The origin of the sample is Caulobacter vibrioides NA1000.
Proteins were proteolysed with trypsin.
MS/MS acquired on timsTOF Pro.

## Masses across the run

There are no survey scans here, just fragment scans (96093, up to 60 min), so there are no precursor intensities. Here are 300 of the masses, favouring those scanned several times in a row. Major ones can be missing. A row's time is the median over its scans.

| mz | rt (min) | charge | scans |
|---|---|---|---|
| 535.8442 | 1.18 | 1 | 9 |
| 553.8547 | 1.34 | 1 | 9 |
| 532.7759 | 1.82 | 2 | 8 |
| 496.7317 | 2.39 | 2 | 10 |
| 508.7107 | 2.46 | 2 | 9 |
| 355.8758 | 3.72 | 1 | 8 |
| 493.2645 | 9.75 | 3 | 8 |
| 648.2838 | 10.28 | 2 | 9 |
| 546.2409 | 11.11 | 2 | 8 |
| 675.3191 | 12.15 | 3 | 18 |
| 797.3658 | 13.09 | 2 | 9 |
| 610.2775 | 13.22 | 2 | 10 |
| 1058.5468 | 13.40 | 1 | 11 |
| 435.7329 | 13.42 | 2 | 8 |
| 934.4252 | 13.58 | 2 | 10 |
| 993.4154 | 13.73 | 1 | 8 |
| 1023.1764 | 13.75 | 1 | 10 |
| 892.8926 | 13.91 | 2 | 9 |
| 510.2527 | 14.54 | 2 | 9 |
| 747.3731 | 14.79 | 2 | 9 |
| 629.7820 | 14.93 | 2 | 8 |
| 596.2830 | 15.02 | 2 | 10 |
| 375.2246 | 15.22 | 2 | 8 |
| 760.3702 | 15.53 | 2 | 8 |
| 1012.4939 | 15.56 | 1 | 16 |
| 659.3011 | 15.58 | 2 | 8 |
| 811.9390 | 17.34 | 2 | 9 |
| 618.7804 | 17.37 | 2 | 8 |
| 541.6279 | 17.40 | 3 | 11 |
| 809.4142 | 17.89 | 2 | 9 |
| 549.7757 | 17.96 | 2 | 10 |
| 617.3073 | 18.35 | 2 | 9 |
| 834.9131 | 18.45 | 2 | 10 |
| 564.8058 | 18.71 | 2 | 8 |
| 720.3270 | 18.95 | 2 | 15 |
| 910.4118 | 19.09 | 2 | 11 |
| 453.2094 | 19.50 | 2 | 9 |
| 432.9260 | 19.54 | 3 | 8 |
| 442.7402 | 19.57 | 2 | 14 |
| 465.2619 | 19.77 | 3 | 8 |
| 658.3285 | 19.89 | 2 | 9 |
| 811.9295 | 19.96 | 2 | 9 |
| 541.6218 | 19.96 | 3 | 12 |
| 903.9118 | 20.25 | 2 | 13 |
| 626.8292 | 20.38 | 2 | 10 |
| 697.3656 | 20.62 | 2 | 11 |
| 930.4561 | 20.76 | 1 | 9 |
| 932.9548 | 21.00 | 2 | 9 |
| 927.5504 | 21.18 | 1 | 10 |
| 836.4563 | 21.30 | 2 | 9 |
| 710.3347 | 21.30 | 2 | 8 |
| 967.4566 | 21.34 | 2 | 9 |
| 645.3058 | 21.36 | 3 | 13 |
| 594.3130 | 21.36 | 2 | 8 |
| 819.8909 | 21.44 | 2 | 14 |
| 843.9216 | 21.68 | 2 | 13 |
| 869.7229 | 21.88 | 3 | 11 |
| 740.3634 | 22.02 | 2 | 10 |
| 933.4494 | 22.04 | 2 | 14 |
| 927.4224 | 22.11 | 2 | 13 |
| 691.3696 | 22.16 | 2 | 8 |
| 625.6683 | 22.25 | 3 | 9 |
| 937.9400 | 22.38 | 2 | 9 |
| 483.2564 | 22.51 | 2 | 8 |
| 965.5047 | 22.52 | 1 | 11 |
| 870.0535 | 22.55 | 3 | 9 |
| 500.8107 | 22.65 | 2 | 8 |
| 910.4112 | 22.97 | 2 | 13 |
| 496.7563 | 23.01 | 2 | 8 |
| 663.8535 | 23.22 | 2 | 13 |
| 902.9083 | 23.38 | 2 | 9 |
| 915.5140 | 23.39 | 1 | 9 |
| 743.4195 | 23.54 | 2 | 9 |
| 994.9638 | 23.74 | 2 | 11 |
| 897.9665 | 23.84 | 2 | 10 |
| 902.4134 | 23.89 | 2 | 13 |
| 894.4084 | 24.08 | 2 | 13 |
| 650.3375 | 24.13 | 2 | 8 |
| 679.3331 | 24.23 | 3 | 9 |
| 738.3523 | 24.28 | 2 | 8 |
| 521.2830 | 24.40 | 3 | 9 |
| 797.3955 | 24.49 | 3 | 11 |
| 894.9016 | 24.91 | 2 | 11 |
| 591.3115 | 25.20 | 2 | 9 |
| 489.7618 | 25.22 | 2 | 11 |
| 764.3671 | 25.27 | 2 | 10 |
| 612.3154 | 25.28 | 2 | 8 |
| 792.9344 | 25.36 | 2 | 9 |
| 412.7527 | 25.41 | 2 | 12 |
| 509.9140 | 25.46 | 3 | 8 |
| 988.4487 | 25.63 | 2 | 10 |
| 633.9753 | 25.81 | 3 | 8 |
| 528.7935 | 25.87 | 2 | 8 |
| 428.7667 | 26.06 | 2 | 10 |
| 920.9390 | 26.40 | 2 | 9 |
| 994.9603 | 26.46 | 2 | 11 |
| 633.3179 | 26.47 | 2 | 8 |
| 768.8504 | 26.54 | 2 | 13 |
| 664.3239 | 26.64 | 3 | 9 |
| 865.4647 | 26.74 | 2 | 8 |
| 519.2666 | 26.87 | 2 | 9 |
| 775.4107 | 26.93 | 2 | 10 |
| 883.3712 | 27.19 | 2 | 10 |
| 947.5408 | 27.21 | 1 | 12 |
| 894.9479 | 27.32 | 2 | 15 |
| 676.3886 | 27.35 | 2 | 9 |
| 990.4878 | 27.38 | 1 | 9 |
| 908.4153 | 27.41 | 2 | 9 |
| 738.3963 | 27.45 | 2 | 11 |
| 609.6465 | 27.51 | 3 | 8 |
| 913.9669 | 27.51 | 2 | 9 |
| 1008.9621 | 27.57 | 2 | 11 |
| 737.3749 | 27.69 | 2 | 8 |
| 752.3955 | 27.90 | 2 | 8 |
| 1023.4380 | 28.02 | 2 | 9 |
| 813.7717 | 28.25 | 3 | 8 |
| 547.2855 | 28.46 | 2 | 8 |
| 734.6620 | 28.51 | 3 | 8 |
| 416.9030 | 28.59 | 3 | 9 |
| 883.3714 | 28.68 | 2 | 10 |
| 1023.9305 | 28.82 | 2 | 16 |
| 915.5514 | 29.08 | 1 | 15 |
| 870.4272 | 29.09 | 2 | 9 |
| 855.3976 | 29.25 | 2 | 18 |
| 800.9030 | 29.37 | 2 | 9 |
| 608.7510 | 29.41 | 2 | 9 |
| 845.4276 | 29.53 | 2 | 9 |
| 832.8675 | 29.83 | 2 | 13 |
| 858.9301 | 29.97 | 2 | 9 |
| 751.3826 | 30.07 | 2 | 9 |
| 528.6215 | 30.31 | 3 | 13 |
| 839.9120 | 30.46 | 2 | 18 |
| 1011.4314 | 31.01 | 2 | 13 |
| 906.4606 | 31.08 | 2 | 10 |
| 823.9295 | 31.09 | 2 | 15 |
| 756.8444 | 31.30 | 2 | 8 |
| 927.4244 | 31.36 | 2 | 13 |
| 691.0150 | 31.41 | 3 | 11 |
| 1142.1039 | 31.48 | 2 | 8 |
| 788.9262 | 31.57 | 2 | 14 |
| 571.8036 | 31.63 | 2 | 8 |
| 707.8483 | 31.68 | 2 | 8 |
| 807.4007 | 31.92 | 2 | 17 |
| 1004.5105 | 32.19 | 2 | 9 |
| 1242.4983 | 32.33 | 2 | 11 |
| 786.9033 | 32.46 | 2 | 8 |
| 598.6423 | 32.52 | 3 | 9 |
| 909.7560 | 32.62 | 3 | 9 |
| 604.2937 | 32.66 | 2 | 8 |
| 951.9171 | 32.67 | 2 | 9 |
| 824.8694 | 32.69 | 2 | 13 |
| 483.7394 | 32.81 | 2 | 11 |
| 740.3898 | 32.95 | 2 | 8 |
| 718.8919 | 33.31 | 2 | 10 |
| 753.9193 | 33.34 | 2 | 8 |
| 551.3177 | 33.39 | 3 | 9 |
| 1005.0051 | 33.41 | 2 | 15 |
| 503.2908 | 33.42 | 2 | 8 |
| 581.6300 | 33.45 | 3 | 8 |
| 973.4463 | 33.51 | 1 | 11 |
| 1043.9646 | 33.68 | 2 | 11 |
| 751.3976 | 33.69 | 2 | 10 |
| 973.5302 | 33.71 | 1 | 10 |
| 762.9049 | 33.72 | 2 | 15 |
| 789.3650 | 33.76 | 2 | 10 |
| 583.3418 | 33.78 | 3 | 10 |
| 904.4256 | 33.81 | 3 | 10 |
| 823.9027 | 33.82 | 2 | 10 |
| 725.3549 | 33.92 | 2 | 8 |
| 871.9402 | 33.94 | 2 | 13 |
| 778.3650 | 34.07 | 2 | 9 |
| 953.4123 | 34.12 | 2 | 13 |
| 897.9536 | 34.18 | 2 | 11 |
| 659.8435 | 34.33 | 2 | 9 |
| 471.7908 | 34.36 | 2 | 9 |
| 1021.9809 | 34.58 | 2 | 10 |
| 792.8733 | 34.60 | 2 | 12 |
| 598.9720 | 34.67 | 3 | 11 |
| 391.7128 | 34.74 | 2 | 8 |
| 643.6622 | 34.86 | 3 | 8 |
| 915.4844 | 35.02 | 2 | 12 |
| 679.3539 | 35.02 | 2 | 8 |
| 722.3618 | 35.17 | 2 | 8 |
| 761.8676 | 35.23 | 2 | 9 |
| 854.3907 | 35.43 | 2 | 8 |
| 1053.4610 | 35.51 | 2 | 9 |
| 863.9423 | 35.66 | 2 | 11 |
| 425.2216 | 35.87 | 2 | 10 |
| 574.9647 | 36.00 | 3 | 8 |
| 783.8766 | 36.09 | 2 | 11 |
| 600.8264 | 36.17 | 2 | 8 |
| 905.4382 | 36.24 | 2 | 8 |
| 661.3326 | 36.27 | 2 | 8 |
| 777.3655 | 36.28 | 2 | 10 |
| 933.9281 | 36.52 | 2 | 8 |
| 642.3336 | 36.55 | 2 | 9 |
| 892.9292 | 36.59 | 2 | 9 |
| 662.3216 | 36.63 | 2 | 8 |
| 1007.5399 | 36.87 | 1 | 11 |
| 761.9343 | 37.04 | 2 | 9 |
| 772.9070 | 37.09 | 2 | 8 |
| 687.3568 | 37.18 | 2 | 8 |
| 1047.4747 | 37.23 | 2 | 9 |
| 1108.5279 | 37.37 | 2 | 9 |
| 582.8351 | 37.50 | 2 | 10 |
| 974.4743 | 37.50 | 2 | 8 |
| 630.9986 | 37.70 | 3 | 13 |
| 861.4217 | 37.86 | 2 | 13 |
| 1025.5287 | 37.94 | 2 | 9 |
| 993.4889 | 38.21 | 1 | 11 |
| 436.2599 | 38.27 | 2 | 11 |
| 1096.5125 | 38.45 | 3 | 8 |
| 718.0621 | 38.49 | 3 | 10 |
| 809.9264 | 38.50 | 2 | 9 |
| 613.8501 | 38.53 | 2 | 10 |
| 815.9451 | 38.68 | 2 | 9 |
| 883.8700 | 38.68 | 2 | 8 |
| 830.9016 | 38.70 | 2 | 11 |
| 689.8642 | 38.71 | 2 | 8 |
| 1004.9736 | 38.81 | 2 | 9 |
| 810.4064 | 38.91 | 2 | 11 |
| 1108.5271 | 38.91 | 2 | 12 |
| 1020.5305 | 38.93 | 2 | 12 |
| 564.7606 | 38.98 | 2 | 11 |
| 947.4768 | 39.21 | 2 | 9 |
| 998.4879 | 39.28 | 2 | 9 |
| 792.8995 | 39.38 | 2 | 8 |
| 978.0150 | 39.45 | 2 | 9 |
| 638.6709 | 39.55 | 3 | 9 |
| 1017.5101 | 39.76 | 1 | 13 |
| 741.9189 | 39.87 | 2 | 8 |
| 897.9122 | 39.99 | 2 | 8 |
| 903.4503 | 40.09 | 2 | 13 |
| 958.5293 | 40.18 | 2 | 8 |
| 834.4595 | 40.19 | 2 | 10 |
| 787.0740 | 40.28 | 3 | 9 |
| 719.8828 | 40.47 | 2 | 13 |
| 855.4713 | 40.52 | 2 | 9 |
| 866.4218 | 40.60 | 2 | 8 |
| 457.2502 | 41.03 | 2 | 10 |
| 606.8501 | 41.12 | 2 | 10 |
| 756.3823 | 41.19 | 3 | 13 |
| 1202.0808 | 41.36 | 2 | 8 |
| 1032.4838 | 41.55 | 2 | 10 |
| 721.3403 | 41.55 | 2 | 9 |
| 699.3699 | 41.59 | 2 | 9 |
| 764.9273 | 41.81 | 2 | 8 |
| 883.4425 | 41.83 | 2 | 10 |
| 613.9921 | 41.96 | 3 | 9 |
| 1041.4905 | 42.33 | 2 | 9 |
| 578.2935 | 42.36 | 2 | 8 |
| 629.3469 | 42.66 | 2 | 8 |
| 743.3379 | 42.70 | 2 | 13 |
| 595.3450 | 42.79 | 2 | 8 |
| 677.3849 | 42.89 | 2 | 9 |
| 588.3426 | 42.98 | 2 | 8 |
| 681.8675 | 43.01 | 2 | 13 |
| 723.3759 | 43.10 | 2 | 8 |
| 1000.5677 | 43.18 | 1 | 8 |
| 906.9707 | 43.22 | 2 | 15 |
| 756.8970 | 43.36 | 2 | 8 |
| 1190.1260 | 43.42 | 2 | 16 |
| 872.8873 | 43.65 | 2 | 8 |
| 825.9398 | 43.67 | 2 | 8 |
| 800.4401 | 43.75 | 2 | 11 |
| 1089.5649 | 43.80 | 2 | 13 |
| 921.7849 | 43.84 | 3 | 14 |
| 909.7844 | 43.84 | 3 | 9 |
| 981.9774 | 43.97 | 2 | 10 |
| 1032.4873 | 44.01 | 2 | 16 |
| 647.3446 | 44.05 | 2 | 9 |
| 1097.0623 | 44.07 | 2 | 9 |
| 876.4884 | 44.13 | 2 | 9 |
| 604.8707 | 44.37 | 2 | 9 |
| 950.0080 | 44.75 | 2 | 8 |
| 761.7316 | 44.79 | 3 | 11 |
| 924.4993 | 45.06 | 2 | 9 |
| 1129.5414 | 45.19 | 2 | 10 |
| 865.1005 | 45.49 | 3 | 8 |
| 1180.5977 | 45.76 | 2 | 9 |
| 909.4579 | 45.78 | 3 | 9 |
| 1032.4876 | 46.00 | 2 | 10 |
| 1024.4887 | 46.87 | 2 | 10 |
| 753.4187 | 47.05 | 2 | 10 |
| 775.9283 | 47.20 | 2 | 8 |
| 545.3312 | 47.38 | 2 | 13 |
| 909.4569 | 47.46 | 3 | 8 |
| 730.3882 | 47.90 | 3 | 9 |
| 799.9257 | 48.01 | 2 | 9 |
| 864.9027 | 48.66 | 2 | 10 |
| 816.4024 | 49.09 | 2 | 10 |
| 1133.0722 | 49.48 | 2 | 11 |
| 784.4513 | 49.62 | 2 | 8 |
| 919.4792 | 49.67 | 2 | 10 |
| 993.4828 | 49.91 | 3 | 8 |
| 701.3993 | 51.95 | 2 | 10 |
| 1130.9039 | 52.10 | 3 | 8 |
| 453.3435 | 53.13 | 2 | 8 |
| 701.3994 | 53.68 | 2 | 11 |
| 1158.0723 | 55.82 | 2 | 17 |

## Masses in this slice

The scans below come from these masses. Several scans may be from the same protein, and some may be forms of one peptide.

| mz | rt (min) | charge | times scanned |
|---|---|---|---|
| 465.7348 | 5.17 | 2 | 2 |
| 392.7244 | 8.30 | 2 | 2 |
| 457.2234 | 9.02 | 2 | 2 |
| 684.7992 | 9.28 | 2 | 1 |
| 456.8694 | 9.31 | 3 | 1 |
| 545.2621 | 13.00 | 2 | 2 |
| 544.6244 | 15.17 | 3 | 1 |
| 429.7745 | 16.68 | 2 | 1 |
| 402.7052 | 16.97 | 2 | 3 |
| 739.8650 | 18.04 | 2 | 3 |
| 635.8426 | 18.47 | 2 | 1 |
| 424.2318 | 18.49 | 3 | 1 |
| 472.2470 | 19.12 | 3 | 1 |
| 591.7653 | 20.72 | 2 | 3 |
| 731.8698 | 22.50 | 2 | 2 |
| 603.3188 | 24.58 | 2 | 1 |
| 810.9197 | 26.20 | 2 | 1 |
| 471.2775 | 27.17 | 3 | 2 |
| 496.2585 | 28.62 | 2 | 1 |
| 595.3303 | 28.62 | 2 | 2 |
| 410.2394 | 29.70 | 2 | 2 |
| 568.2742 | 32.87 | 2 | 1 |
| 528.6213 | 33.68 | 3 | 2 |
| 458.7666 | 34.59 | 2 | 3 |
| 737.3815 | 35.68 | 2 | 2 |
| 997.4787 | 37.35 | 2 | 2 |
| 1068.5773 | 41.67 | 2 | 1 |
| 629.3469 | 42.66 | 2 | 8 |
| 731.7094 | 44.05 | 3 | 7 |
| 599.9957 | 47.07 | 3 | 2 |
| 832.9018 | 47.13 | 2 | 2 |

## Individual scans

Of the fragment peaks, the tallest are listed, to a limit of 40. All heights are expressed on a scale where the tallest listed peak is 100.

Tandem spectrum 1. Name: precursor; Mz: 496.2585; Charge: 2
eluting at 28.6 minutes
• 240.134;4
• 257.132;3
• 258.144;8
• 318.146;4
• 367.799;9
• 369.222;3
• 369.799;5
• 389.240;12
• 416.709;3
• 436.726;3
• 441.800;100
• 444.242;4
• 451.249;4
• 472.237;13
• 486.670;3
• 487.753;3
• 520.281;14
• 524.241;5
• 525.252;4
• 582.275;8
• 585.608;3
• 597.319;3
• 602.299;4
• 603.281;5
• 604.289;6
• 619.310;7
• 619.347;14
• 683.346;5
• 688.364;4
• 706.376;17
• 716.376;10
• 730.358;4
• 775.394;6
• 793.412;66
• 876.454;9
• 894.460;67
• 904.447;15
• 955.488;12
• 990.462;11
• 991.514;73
Suggested sequence: PTSSVMLEK
Assignment confidence: almost certain, 99%
Alternatives: none found
From: Glutamine--fructose-6-phosphate aminotransferase [isomerizing] (glmS, Q9ABV2)
Peak identities:
a3	258.14
int(SVM)	318.15
y3	389.24
a5	444.24
b5	472.24
precursor-17^2+	487.75
y4	520.28
b6	603.28
y5	619.35
y6-18	688.36
y6	706.38
y7-18	775.39
y7	793.41
y8-18	876.45
y8	894.46
precursor	991.51

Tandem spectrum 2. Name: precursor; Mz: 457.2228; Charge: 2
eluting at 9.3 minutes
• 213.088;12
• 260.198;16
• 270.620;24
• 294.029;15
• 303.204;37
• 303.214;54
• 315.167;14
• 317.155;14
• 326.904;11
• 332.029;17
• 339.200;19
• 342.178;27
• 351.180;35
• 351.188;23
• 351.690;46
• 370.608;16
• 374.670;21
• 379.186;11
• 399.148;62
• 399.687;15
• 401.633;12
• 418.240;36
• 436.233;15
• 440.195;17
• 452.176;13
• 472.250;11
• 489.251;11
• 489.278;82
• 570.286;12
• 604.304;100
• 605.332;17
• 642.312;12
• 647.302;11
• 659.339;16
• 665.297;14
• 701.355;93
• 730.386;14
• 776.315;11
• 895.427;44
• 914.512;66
Suggested sequence: [Gln->pyro-Glu]-QTPDADKR
Assignment confidence: almost certain, 99%
Alternatives: none found
From: Dephospho-CoA kinase (coaE, P58100)
Peak identities:
b2	213.09
y2	303.21
int(ADK)	315.17
y6-18^2+	342.18
y6^2+	351.18
int(PDAD)	399.15
y3	418.24
y4-17	472.25
y4	489.28
y5	604.30
y6	701.36

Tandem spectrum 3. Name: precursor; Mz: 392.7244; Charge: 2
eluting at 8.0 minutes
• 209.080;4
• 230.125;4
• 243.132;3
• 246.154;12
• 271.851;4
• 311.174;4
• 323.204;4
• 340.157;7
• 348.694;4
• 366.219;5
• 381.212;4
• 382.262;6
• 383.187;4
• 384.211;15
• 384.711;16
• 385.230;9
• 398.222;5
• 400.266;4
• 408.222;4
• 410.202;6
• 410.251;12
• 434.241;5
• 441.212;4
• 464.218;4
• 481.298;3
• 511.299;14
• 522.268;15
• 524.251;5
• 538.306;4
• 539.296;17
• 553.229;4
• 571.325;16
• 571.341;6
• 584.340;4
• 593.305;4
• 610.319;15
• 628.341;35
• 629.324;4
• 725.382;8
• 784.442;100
Suggested sequence: RGPVEAR
Assignment confidence: highly likely, 95%
Alternatives: none found
From: Cyclic-di-GMP phosphodiesterase, flagellum assembly factor TipF (tipF, A0A0H3C7P6)
Peak identities:
y2	246.15
precursor-17^2+	384.21
b4	410.25
a5	511.30
b5-17	522.27
b5	539.30
y5	571.33
b6-17	593.31
b6	610.32
y6	628.34
precursor	784.44

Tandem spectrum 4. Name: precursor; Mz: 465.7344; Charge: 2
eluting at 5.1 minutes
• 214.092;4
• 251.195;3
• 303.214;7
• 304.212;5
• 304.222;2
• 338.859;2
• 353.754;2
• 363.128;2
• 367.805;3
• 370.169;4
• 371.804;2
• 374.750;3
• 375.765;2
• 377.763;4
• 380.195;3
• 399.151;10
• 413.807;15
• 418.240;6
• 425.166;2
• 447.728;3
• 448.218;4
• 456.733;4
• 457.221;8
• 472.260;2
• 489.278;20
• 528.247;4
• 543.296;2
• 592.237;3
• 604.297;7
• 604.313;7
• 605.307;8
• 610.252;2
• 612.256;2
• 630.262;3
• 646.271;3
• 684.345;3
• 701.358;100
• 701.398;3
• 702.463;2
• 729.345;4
Relative to scan 2, the neutral mass is about 17.02 Da heavier. The peaks in common include that scan's y2, y3, y4, y5 and y6.
Suggested sequence: QTPDADKR
Assignment confidence: almost certain, 99%
Alternatives: none found
From: Dephospho-CoA kinase (coaE, P58100)
Peak identities:
y2	303.21
b7-17^2+	370.17
int(PDAD)	399.15
y3	418.24
b4-17	425.17
precursor-18^2+	456.73
precursor-17^2+	457.22
y4	489.28
y5	604.30
b6-18	610.25
y6	701.36

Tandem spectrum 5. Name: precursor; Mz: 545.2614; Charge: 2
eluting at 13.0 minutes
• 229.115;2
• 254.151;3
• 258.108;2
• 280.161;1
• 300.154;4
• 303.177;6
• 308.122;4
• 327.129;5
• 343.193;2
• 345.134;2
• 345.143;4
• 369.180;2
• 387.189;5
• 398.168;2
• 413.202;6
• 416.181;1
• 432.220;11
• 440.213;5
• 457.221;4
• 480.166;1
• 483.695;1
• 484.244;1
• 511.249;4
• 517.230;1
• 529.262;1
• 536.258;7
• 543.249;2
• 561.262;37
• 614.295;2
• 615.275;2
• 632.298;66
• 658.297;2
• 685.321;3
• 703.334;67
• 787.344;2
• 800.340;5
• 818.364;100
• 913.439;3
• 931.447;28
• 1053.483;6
Suggested sequence: GTIDAAEEQR
Assignment confidence: almost certain, 99%
Alternatives: none found
From: Glutamine--fructose-6-phosphate aminotransferase [isomerizing] (glmS, Q9ABV2)
Peak identities:
b3-18	254.15
int(EQ)	258.11
int(IDA)	300.15
y2	303.18
b4-18	369.18
b4	387.19
y3	432.22
b5-18	440.21
y8-18^2+	457.22
b6-18	511.25
b6	529.26
precursor-18^2+	536.26
y4-18	543.25
y4	561.26
y5-18	614.30
y5-17	615.28
y5	632.30
b7	658.30
y6-18	685.32
y6	703.33
b8	787.34
y7	818.36
y8-18	913.44
y8	931.45

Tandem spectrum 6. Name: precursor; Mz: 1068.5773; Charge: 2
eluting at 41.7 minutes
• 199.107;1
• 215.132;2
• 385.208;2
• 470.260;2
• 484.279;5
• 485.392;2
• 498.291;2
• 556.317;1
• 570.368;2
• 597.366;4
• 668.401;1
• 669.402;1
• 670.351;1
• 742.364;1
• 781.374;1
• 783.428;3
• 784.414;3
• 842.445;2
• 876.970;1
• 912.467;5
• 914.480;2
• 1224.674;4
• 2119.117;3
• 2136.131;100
Suggested sequence: ALEAVLADEPLTATTGIGHTR
Assignment confidence: highly likely, 90%
Alternatives: none found
From: Glutamine--fructose-6-phosphate aminotransferase [isomerizing] (glmS, Q9ABV2)
Peak identities:
b4	385.21
b5	484.28
b6	597.37
b7	668.40
b8	783.43
y8	842.45
b9	912.47
y12	1224.67
precursor	2136.13

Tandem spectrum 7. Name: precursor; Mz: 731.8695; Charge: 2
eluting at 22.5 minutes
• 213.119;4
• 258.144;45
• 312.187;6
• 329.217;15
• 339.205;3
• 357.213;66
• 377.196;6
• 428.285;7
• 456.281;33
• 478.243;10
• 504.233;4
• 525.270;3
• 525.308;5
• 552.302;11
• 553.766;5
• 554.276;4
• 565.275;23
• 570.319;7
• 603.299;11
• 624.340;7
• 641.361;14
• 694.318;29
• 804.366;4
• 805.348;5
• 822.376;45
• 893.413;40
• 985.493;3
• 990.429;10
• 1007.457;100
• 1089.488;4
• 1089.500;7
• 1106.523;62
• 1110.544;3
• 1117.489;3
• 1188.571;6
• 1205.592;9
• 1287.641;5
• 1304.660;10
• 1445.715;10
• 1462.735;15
Suggested sequence: SAVVVNAQESTMAR
Assignment confidence: almost certain, 99%
Alternatives: none found
From: Glutamine--fructose-6-phosphate aminotransferase [isomerizing] (glmS, Q9ABV2)
Peak identities:
b3	258.14
a4	329.22
b4-18	339.21
b4	357.21
y3	377.20
a5	428.29
b5	456.28
y4	478.24
y9^2+	504.23
y10^2+	553.77
y5	565.28
b6	570.32
y11^2+	603.30
b7-17	624.34
b7	641.36
y6	694.32
y7-18	804.37
y7-17	805.35
y7	822.38
y8	893.41
b10	985.49
y9-17	990.43
y9	1007.46
y10-17	1089.50
y10	1106.52
y11-17	1188.57
y11	1205.59
y12-17	1287.64
y12	1304.66
precursor	1462.74

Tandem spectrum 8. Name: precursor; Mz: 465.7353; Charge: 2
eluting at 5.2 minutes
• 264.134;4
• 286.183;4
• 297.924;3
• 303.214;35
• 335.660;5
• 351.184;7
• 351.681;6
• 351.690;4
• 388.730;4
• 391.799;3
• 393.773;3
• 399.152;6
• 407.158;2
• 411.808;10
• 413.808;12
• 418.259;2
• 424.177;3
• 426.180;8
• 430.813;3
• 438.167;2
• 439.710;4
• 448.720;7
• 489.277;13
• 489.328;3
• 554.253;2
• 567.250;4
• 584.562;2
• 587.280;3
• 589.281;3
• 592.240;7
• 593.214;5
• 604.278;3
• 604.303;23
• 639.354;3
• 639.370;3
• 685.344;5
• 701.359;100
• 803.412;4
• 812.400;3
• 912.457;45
Same precursor as scan 4 and at about the same time. The peaks in common include scan 4's y2, y4, y5 and y6.
Suggested sequence: QTPDADKR
Assignment confidence: almost certain, 99%
Alternatives: none found
From: Dephospho-CoA kinase (coaE, P58100)
Peak identities:
y2-17	286.18
y2	303.21
y6^2+	351.18
int(PDAD)	399.15
b4-18	424.18
y4	489.28
y5-17	587.28
y5	604.30
y6	701.36

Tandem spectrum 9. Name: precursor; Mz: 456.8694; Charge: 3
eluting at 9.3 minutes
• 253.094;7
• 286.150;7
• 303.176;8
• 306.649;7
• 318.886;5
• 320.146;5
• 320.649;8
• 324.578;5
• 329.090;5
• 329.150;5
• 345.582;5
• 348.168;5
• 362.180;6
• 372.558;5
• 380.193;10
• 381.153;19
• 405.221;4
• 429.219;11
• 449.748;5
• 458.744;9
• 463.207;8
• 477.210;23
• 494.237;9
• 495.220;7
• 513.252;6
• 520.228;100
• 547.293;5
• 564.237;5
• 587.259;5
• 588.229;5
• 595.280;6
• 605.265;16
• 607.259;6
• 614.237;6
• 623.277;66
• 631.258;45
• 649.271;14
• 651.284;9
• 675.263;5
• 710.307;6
Suggested sequence: EIHDQPEGC[Carbamidomethyl]QR
Assignment confidence: almost certain, 99%
Alternatives: none found
From: Glutamine--fructose-6-phosphate aminotransferase [isomerizing] (glmS, Q9ABV2)
Peak identities:
int(HD)	253.09
y2-17	286.15
y2	303.18
b3-18	362.18
b3	380.19
int(HDQ)	381.15
y3	463.21
b4-18	477.21
int(IHDQ)	494.24
b4	495.22
y4	520.23
a5	595.28
b5-18	605.27
b5	623.28
y5-18	631.26
y5	649.27

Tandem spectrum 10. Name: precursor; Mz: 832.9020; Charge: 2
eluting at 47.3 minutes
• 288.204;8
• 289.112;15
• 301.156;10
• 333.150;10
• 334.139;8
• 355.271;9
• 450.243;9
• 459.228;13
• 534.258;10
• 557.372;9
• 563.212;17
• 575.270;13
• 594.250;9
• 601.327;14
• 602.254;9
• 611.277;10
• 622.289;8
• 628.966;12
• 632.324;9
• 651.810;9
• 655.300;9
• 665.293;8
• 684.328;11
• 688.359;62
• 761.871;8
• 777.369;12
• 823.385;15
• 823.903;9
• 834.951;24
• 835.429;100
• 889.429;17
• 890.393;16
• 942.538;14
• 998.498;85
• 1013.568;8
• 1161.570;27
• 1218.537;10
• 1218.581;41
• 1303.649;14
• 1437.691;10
Suggested sequence: LDAFGYYFSETPVR
Assignment confidence: highly likely, 90%
Alternatives: none found
From: Lipoprotein (CCNA_01657, A0A0H3C8L9)
Peak identities:
int(DAF)	334.14
y5	601.33
y6	688.36
precursor-18^2+	823.90
y7	835.43
y8	998.50
y9	1161.57
y10	1218.58

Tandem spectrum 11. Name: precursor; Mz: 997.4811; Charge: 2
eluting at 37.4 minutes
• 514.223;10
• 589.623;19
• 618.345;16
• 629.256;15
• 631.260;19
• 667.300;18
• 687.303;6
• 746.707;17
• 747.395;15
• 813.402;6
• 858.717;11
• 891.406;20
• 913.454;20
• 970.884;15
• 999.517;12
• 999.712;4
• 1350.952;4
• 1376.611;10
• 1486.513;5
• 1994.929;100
Suggested sequence: VIYLEEGDYVALDHDSR
Assignment confidence: highly likely, 90%
Alternatives: none found
From: Glutamine--fructose-6-phosphate aminotransferase [isomerizing] (glmS, Q9ABV2)
Peak identities:
b5	618.35
b6	747.40
y15^2+	891.41
y12	1376.61

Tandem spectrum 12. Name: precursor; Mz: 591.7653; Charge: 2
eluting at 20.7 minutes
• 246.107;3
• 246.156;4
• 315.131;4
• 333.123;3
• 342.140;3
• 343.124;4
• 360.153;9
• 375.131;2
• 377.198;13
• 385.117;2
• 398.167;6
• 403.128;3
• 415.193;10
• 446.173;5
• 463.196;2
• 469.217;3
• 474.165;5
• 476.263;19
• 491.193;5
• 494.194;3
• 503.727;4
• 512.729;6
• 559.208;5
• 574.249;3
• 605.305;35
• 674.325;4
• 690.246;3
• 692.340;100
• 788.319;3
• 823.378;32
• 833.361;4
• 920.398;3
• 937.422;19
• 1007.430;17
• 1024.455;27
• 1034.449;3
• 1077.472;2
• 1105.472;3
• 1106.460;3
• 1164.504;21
Suggested sequence: SASNMSEVMAR
Assignment confidence: almost certain, 99%
Alternatives: none found
From: Glutamine--fructose-6-phosphate aminotransferase [isomerizing] (glmS, Q9ABV2)
Peak identities:
b3	246.11
y2	246.16
int(SNM)	333.12
b4-18	342.14
b4-17	343.12
b4	360.15
y3	377.20
a5	463.20
y8^2+	469.22
b5-17	474.17
y4	476.26
b5	491.19
y9-18^2+	503.73
y9^2+	512.73
y5	605.31
y6-18	674.33
b7-17	690.25
y6	692.34
b8-18	788.32
y7	823.38
y8-17	920.40
y8	937.42
y9-17	1007.43
y9	1024.46
y10-18	1077.47

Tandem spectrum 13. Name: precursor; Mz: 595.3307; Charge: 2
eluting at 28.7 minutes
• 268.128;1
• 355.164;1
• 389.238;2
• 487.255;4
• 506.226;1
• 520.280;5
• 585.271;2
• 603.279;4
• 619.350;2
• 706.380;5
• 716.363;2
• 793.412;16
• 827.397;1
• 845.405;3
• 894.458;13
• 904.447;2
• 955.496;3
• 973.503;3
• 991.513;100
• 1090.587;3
Relative to scan 1, the neutral mass is about 198.14 Da heavier. The peaks in common include that scan's y3, y4, y5, y6, y7 and y8.
Suggested sequence: VVPTSSVMLEK
Assignment confidence: almost certain, 99%
Alternatives: none found
From: Glutamine--fructose-6-phosphate aminotransferase [isomerizing] (glmS, Q9ABV2)
Peak identities:
y3	389.24
y9-18^2+	487.26
y4	520.28
int(PTSSVM)	603.28
y5	619.35
y6	706.38
y7	793.41
y8	894.46
y9-18	973.50
y9	991.51
y10	1090.59

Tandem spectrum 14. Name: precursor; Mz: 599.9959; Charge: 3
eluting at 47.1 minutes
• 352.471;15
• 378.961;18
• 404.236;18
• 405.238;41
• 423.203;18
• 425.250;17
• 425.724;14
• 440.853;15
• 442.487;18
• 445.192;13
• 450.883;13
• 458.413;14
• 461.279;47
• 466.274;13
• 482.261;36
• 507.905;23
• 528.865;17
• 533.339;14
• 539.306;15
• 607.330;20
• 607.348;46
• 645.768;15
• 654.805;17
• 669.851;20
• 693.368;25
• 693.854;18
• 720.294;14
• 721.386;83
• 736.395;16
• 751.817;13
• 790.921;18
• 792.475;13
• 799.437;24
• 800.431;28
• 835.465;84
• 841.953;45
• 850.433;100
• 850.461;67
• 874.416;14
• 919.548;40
Suggested sequence: VTLVHN[Deamidated]GIIENFAELK
Assignment confidence: highly likely, 85%
Alternatives: none found
From: Glutamine--fructose-6-phosphate aminotransferase [isomerizing] (glmS, Q9ABV2)
Peak identities:
int(HN[Deamidated]GI)	423.20
y7^2+	425.72
b9-17^2+	466.27
y8^2+	482.26
b10^2+	539.31
y5	607.35
b12^2+	669.85
y12^2+	693.37
y6	721.39
y14-17^2+	790.92
y14^2+	799.44
b8	835.47
y7	850.43

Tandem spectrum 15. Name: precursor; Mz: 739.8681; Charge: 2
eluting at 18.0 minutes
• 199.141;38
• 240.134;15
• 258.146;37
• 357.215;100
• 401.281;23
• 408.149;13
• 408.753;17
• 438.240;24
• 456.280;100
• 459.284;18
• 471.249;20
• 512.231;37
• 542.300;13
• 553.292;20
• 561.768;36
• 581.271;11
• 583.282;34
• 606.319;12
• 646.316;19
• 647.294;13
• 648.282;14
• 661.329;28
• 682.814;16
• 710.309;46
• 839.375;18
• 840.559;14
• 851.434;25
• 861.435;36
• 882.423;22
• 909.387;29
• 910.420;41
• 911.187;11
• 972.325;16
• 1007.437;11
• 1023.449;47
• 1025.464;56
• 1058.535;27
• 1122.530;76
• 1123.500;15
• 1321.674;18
Relative to scan 7, the neutral mass is about 16.00 Da heavier. Recurring here: that scan's b3, b4 and b5. Moved by the same mass, divided by the ion's charge: scan 7's y5 to 581.27, y6 to 710.31, y9 to 1023.45, y9^2+ to 512.23, y10 to 1122.53.
Suggested sequence: SAVVVNAQESTM[Oxidation]AR
Assignment confidence: highly likely, 90%
Alternatives: none found
From: Glutamine--fructose-6-phosphate aminotransferase [isomerizing] (glmS, Q9ABV2)
Peak identities:
b3-18	240.13
b3	258.15
b4	357.22
b5	456.28
y9^2+	512.23
b6-17	553.29
y10^2+	561.77
y5	581.27
y6-64	646.32
y6	710.31
y9	1023.45
y10	1122.53

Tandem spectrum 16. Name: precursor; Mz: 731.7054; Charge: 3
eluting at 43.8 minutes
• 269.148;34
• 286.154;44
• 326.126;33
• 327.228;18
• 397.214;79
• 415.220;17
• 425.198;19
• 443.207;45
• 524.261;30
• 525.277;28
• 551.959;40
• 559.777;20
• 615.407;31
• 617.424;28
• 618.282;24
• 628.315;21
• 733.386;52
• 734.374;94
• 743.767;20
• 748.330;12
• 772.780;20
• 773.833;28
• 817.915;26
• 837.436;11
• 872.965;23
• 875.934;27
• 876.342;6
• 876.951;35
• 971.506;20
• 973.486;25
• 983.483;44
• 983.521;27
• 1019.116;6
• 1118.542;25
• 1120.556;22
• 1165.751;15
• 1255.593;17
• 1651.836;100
Suggested sequence: EVDVVWPIHC[Carbamidomethyl]GPEIGVASTK
Assignment confidence: highly likely, 90%
Alternatives: none found
From: Glutamine--fructose-6-phosphate aminotransferase [isomerizing] (glmS, Q9ABV2)
Peak identities:
a4	415.22
b4-18	425.20
b4	443.21
b5-18	524.26
y11^2+	559.78
y12^2+	628.32
y14^2+	733.39
y15-17^2+	817.92
y16^2+	875.93
b18^2+	973.49
y11	1118.54
y12	1255.59
y15	1651.84

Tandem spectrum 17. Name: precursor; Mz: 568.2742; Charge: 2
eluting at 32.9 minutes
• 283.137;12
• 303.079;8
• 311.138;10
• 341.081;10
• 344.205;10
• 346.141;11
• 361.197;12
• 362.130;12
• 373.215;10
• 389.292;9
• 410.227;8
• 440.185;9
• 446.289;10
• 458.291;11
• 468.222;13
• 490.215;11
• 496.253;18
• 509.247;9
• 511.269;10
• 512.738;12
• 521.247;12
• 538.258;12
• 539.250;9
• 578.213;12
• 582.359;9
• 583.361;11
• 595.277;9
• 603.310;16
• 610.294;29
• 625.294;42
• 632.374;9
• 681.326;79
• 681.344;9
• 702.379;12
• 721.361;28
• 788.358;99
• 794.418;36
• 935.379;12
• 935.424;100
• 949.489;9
Suggested sequence: TVFYESFSR
Assignment confidence: almost certain, 99%
Alternatives: none found
From: Cyclic-di-GMP phosphodiesterase, flagellum assembly factor TipF (tipF, A0A0H3C7P6)
Peak identities:
int(FYE)	440.19
y7^2+	468.22
y4	496.25
y8-17^2+	509.25
int(VFYE)	539.25
y5	625.29
y6	788.36
y7	935.42

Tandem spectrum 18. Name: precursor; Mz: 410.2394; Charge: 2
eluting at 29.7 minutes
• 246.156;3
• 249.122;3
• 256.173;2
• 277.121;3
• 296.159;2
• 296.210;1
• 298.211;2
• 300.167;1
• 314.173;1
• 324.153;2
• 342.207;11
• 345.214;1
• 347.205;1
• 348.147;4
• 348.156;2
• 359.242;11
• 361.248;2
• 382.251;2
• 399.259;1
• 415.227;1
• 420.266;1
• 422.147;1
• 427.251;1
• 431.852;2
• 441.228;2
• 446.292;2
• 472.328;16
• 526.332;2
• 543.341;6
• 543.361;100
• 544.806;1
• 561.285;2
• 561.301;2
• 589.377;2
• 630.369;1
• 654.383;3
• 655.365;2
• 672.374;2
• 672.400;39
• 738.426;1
Suggested sequence: FEAILAR
Assignment confidence: more likely than not, 80%
Alternatives: FEALIAR (less likely, 20%)
I/L variants: identical fragment masses.
From: Dephospho-CoA kinase (coaE, P58100)
Peak identities, taking the likeliest candidate:
y2	246.16
a2	249.12
b2	277.12
int(EAI-18)	296.16
int(AIL)	298.21
int(EAI)	314.17
b3	348.16
y3	359.24
y4	472.33
y5-17	526.33
y5	543.36
y6-18	654.38
y6-17	655.37
y6	672.40

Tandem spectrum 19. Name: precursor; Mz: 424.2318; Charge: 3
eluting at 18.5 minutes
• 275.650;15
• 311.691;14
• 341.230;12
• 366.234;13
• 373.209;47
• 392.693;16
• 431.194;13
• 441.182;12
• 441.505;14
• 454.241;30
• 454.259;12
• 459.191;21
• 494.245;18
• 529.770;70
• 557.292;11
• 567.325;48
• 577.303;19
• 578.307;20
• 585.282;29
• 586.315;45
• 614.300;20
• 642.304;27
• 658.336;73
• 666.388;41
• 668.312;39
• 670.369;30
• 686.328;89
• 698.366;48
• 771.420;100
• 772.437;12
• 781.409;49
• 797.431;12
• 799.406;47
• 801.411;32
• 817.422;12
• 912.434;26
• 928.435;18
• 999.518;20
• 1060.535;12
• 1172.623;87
Suggested sequence: VLARPEMTPEK
Assignment confidence: almost certain, 99%
Alternatives: none found
From: Dephospho-CoA kinase (coaE, P58100)
Peak identities:
y3	373.21
y8^2+	494.25
y9^2+	529.77
y10-18^2+	577.30
y10^2+	586.32
b6	666.39
b7	797.43

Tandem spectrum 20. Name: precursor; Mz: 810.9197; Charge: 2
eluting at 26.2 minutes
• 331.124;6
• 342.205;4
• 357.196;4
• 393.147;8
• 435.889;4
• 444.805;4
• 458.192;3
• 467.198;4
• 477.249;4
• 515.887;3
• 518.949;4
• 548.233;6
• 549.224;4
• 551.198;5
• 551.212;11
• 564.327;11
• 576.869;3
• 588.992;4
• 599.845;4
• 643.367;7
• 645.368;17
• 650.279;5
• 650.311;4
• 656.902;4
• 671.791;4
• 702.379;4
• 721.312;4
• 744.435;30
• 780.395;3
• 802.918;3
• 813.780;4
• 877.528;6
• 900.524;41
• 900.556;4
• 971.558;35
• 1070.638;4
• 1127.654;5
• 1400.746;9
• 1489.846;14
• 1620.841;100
Suggested sequence: GYDSAGVAGVVGGKVER
Assignment confidence: almost certain, 99%
Alternatives: none found
From: Glutamine--fructose-6-phosphate aminotransferase [isomerizing] (glmS, Q9ABV2)
Peak identities:
int(DSAG)	331.12
b6	551.21
y12^2+	564.33
y13^2+	599.85
y14^2+	643.37
y6	645.37
b7	650.28
b8	721.31
y7	744.44
y9	900.52
y10	971.56
y11	1070.64
y12	1127.65
y15	1400.75
precursor	1620.84

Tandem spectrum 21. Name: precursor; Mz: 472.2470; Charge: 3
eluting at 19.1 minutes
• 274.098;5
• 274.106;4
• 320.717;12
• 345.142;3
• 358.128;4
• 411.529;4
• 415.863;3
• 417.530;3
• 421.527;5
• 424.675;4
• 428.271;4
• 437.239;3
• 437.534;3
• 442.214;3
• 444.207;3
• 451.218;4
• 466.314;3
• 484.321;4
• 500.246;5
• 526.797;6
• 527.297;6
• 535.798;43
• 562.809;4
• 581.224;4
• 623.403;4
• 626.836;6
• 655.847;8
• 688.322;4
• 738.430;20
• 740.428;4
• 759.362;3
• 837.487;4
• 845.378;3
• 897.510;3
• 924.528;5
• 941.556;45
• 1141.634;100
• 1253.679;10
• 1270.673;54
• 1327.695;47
Suggested sequence: SGEAESVDRPVLR
Assignment confidence: almost certain, 99%
Alternatives: none found
From: Lipoprotein (CCNA_01657, A0A0H3C8L9)
Peak identities:
b3	274.11
y5^2+	320.72
b4	345.14
y4-18	466.31
y4	484.32
y9-18^2+	526.80
y9-17^2+	527.30
y9^2+	535.80
y10-17^2+	562.81
y5-17	623.40
y11-18^2+	626.84
y12-17^2+	655.85
y6-17	738.43
y7-17	837.49
y8-17	924.53
y8	941.56
y10	1141.63
y11	1270.67
y12	1327.70

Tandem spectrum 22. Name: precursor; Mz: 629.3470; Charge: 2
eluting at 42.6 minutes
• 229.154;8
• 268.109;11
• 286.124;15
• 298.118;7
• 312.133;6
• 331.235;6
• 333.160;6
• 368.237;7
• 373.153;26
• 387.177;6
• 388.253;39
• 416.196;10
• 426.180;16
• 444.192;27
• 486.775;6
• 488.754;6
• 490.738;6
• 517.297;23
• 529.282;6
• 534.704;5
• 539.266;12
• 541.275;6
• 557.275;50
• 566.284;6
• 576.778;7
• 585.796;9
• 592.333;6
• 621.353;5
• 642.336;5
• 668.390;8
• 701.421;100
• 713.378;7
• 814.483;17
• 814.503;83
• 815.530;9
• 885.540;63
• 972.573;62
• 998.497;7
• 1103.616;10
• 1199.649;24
Suggested sequence: GPMSALALEGALK
Assignment confidence: almost certain, 99%
Alternatives: none found
From: Glutamine--fructose-6-phosphate aminotransferase [isomerizing] (glmS, Q9ABV2)
Peak identities:
b3-18	268.11
b3	286.12
y3	331.24
b4	373.15
y4	388.25
a5	416.20
b5-18	426.18
b5	444.19
y5	517.30
a6	529.28
b6-18	539.27
b6	557.28
y7	701.42
y8	814.50
y9	885.54
y10	972.57
b11	998.50
y11	1103.62

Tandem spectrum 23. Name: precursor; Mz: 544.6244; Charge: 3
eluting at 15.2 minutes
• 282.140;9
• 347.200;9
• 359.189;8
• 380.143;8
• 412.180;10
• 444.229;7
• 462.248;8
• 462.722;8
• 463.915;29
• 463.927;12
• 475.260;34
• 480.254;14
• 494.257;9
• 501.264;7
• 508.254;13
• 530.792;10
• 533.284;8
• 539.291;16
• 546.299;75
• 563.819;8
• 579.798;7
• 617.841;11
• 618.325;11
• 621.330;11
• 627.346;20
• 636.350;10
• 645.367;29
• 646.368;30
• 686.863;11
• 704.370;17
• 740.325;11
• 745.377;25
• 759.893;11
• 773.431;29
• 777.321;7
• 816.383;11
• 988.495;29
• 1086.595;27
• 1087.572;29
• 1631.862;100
Suggested sequence: LEHQLTHQVAAASAR
Assignment confidence: almost certain, 99%
Alternatives: none found
From: Cyclic-di-GMP phosphodiesterase, flagellum assembly factor TipF (tipF, A0A0H3C7P6)
Peak identities:
y13^3+	463.92
y5	475.26
a4	480.25
b8^2+	494.26
b4	508.25
y6	546.30
y12-18^2+	617.84
y12-17^2+	618.33
b5	621.33
y7-18	627.35
y7	645.37
y13-17^2+	686.86
b6-18	704.37
y14^2+	759.89
y8	773.43
precursor	1631.86

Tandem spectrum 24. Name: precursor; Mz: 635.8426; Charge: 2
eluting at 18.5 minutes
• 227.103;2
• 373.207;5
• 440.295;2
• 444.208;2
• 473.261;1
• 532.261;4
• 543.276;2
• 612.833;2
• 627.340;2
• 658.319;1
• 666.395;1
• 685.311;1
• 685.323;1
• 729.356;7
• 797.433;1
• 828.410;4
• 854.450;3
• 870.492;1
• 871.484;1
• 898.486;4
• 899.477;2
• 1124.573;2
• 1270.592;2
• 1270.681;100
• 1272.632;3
Same neutral mass as scan 19, in a different charge state and at about the same time. The peaks in common include that scan's b6, b7 and y3.
Suggested sequence: VLARPEMTPEK
Assignment confidence: highly likely, 90%
Alternatives: none found
From: Dephospho-CoA kinase (coaE, P58100)
Peak identities:
y3	373.21
b4	440.30
precursor-17^2+	627.34
b6	666.40
b7	797.43
b8	898.49
b10	1124.57
precursor	1270.68

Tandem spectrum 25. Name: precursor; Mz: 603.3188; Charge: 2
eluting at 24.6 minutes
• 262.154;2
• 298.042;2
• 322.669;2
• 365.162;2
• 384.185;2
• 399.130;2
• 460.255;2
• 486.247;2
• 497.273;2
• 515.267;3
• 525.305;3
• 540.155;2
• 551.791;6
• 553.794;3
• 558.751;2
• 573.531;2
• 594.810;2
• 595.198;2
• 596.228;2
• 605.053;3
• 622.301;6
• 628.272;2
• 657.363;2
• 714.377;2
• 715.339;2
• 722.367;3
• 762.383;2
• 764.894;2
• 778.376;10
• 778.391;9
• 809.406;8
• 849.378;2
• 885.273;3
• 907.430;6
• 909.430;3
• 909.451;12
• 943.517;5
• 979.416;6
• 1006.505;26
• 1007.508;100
Suggested sequence: VVPTSSVM[Oxidation]LEK
Assignment confidence: less likely, 35%
Alternatives: VVVEGVNM[Oxidation]VSR picked at isotope +1 (less likely, 25%)
Different peptides fit this precursor.
From: Glutamine--fructose-6-phosphate aminotransferase [isomerizing] (glmS, Q9ABV2), if the peptide is right
Peak identities, taking the likeliest candidate:
y10^2+	553.79
precursor-17^2+	594.81
y6	722.37
y7	809.41
y9	1007.51

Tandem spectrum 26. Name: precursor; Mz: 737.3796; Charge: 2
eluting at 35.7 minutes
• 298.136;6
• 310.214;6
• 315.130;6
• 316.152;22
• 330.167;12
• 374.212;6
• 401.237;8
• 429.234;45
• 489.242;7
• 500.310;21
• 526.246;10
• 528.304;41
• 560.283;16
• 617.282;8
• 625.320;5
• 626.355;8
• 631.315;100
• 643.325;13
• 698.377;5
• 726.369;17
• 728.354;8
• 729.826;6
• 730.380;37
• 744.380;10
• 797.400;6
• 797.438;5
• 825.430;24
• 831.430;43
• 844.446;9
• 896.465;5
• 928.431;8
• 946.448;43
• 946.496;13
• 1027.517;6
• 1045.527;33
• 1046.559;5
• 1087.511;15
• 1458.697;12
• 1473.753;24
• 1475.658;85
Suggested sequence: VTDLVDTVAADAQR
Assignment confidence: almost certain, 99%
Alternatives: none found
From: Cyclic-di-GMP phosphodiesterase, flagellum assembly factor TipF (tipF, A0A0H3C7P6)
Peak identities:
b3-18	298.14
int(DAQ)	315.13
b3	316.15
int(TDL)	330.17
y3	374.21
a4	401.24
b4	429.23
y4	489.24
a5	500.31
b5	528.30
y5	560.28
b6-18	625.32
y6	631.32
b6	643.33
b7-18	726.37
y7	730.38
b7	744.38
b8-18	825.43
y8	831.43
b9-18	896.47
y9-18	928.43
y9	946.45
y10-18	1027.52
y10	1045.53
precursor	1473.75

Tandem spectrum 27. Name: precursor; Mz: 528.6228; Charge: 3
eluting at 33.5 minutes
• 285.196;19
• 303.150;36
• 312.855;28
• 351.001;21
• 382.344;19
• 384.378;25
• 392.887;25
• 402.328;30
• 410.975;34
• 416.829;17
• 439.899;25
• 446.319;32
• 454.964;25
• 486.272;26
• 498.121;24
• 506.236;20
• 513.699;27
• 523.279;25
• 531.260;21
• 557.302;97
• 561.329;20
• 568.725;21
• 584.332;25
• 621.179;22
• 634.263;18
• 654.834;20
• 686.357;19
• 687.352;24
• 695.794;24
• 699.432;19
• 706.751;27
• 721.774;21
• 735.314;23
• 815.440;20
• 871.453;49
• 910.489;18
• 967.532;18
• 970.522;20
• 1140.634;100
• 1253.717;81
Suggested sequence: C[Carbamidomethyl]GIIGIVGKEPVADR
Assignment confidence: highly likely, 90%
Alternatives: none found
From: Glutamine--fructose-6-phosphate aminotransferase [isomerizing] (glmS, Q9ABV2)
Peak identities:
a3	303.15
y5	557.30
y6	686.36
y8	871.45
y9	970.52
y11	1140.63
y12	1253.72

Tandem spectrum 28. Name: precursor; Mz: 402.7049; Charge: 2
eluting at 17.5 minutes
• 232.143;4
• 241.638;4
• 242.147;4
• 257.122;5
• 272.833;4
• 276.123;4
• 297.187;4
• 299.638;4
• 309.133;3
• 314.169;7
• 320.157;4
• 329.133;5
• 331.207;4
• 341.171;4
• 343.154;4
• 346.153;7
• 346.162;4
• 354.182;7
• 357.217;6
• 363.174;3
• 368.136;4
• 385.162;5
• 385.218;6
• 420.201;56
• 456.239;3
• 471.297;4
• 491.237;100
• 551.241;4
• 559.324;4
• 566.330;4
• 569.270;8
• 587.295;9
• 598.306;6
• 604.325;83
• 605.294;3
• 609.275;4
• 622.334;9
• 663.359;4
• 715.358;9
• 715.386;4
Suggested sequence: AELAGMGR
Assignment confidence: almost certain, 99%
Alternatives: none found
From: Glutamine--fructose-6-phosphate aminotransferase [isomerizing] (glmS, Q9ABV2)
Peak identities:
y2	232.14
int(LAG)	242.15
b3	314.17
y3-17	346.15
y4	420.20
y5	491.24
y6-17	587.30
y6	604.33
y7-18	715.36

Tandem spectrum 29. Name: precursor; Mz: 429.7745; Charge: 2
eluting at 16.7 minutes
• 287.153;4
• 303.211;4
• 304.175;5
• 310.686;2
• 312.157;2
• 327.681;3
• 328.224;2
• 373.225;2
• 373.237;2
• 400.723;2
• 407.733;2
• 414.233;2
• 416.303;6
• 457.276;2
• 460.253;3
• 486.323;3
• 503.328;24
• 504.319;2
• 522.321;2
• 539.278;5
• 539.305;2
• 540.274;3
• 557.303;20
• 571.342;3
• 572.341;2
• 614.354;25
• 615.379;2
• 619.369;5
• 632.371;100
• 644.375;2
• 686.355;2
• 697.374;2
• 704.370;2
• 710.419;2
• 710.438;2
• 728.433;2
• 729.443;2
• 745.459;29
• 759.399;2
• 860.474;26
Suggested sequence: LIESLKR
Assignment confidence: almost certain, 99%
Alternatives: none found
From: Glutamine--fructose-6-phosphate aminotransferase [isomerizing] (glmS, Q9ABV2)
Peak identities:
y2	303.21
a3	328.22
y6^2+	373.24
y3	416.30
y4	503.33
y5-18	614.35
y5	632.37
y6-17	728.43
y6	745.46

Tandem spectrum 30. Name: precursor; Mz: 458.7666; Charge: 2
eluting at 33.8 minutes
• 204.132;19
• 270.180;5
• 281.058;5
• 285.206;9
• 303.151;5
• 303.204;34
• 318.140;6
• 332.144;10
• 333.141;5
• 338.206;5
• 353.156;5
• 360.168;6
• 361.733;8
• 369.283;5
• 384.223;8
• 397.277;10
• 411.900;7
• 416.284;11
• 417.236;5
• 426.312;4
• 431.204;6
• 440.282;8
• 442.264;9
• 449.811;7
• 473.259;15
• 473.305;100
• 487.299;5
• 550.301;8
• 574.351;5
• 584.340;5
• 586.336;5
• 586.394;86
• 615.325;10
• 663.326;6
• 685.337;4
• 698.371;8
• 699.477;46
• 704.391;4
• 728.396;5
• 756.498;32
Suggested sequence: C[Carbamidomethyl]GIIGIVGK
Assignment confidence: almost certain, 99%
Alternatives: none found
From: Glutamine--fructose-6-phosphate aminotransferase [isomerizing] (glmS, Q9ABV2)
Peak identities:
y2	204.13
int(GIV)	270.18
a3	303.15
y3	303.20
y4	416.28
y5	473.31
y6	586.39
y7	699.48
y8	756.50

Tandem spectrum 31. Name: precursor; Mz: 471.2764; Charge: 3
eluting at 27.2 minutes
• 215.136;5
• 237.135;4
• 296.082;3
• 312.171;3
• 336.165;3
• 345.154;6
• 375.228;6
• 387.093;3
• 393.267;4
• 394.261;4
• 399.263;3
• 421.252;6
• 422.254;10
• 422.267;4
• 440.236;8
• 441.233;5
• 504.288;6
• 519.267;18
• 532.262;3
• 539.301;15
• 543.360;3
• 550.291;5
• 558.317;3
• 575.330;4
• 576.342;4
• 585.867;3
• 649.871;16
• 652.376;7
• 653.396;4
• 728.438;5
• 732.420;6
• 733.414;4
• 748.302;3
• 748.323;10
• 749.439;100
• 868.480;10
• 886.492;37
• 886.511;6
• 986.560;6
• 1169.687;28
Suggested sequence: LEAIVHPLVGAHR
Assignment confidence: almost certain, 99%
Alternatives: none found
From: Dephospho-CoA kinase (coaE, P58100)
Peak identities:
a2	215.14
int(VH)	237.14
y7^2+	375.23
int(AIVH)	421.25
y4	440.24
y5	539.30
int(PLVGAH)	575.33
y12^2+	649.87
y6	652.38
y7-17	732.42
y7	749.44
y8	886.49
y11	1169.69

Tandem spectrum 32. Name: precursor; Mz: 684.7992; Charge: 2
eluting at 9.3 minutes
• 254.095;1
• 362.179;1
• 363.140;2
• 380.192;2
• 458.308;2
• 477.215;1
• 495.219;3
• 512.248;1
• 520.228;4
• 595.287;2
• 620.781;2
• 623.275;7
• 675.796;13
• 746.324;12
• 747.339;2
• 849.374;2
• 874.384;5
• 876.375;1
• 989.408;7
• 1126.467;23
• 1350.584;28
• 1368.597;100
The same neutral mass as scan 9, at another charge and at about the same time. Recurring here: that scan's b3, b4, b5 and y4.
Suggested sequence: EIHDQPEGC[Carbamidomethyl]QR
Assignment confidence: almost certain, 99%
Alternatives: none found
From: Glutamine--fructose-6-phosphate aminotransferase [isomerizing] (glmS, Q9ABV2)
Peak identities:
b3-18	362.18
b3	380.19
b4	495.22
y4	520.23
b5	623.28
precursor-18^2+	675.80
y6	746.32
b7	849.37
y7	874.38
y8	989.41
y9	1126.47
precursor	1368.60

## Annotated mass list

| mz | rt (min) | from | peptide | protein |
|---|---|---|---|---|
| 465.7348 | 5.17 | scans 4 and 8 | QTPDADKR | coaE |
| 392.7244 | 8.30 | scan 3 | RGPVEAR | tipF |
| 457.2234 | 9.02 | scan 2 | [Gln->pyro-Glu]-QTPDADKR | coaE |
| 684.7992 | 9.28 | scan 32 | EIHDQPEGC[Carbamidomethyl]QR | glmS |
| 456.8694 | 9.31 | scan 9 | EIHDQPEGC[Carbamidomethyl]QR | glmS |
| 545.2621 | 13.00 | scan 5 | GTIDAAEEQR | glmS |
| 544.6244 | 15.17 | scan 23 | LEHQLTHQVAAASAR | tipF |
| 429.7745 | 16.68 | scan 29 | LIESLKR | glmS |
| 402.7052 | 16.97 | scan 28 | AELAGMGR | glmS |
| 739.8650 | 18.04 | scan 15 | SAVVVNAQESTM[Oxidation]AR | glmS |
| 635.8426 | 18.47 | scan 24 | VLARPEMTPEK | coaE |
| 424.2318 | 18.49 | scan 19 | VLARPEMTPEK | coaE |
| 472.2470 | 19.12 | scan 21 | SGEAESVDRPVLR | Lipoprotein (A0A0H3C8L9) |
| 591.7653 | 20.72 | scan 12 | SASNMSEVMAR | glmS |
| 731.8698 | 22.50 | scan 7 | SAVVVNAQESTMAR | glmS |
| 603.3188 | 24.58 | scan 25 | VVPTSSVM[Oxidation]LEK (only a guess) | glmS, if the peptide is right |
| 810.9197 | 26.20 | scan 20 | GYDSAGVAGVVGGKVER | glmS |
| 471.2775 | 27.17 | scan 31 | LEAIVHPLVGAHR | coaE |
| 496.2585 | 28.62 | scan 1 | PTSSVMLEK | glmS |
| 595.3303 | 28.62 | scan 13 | VVPTSSVMLEK | glmS |
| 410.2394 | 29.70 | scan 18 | FEAILAR (I or L uncertain) | coaE |
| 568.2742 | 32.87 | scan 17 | TVFYESFSR | tipF |
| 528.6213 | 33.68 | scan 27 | C[Carbamidomethyl]GIIGIVGKEPVADR | glmS |
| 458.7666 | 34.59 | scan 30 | C[Carbamidomethyl]GIIGIVGK | glmS |
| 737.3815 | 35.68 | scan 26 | VTDLVDTVAADAQR | tipF |
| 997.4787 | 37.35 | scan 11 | VIYLEEGDYVALDHDSR | glmS |
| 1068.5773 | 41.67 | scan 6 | ALEAVLADEPLTATTGIGHTR | glmS |
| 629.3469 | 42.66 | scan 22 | GPMSALALEGALK | glmS |
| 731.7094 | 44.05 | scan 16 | EVDVVWPIHC[Carbamidomethyl]GPEIGVASTK | glmS |
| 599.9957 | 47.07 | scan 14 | VTLVHN[Deamidated]GIIENFAELK | glmS |
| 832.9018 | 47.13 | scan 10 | LDAFGYYFSETPVR | Lipoprotein (A0A0H3C8L9) |

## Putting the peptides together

- Scans 1, 5, 6, 7, 9, 11, 12, 13, 14, 15, 16, 20, 22, 27, 28, 29, 30 and 32: 16 peptides of Glutamine--fructose-6-phosphate aminotransferase [isomerizing] (glmS, Q9ABV2). These scans cover residues 2-23, 28-44, 53-73, 93-116, 203-219, 235-245, 255-265, 366-399, 420-429, 470-482 and 526-536 of its 606 residues. Scan 25 may belong here too.
- Scans 2, 4, 8, 18, 19, 24 and 31: 4 peptides of Dephospho-CoA kinase (coaE, P58100). These scans cover residues 81-93 and 141-166 of its 199 residues.
- Scans 3, 17, 23 and 26: 4 peptides of Cyclic-di-GMP phosphodiesterase, flagellum assembly factor TipF (tipF, A0A0H3C7P6). These scans cover residues 116-129, 152-166, 207-215 and 310-316 of its 452 residues.
- Scans 10 and 21: 2 peptides of Lipoprotein (CCNA_01657, A0A0H3C8L9). These scans cover residues 69-82 and 181-193 of its 214 residues.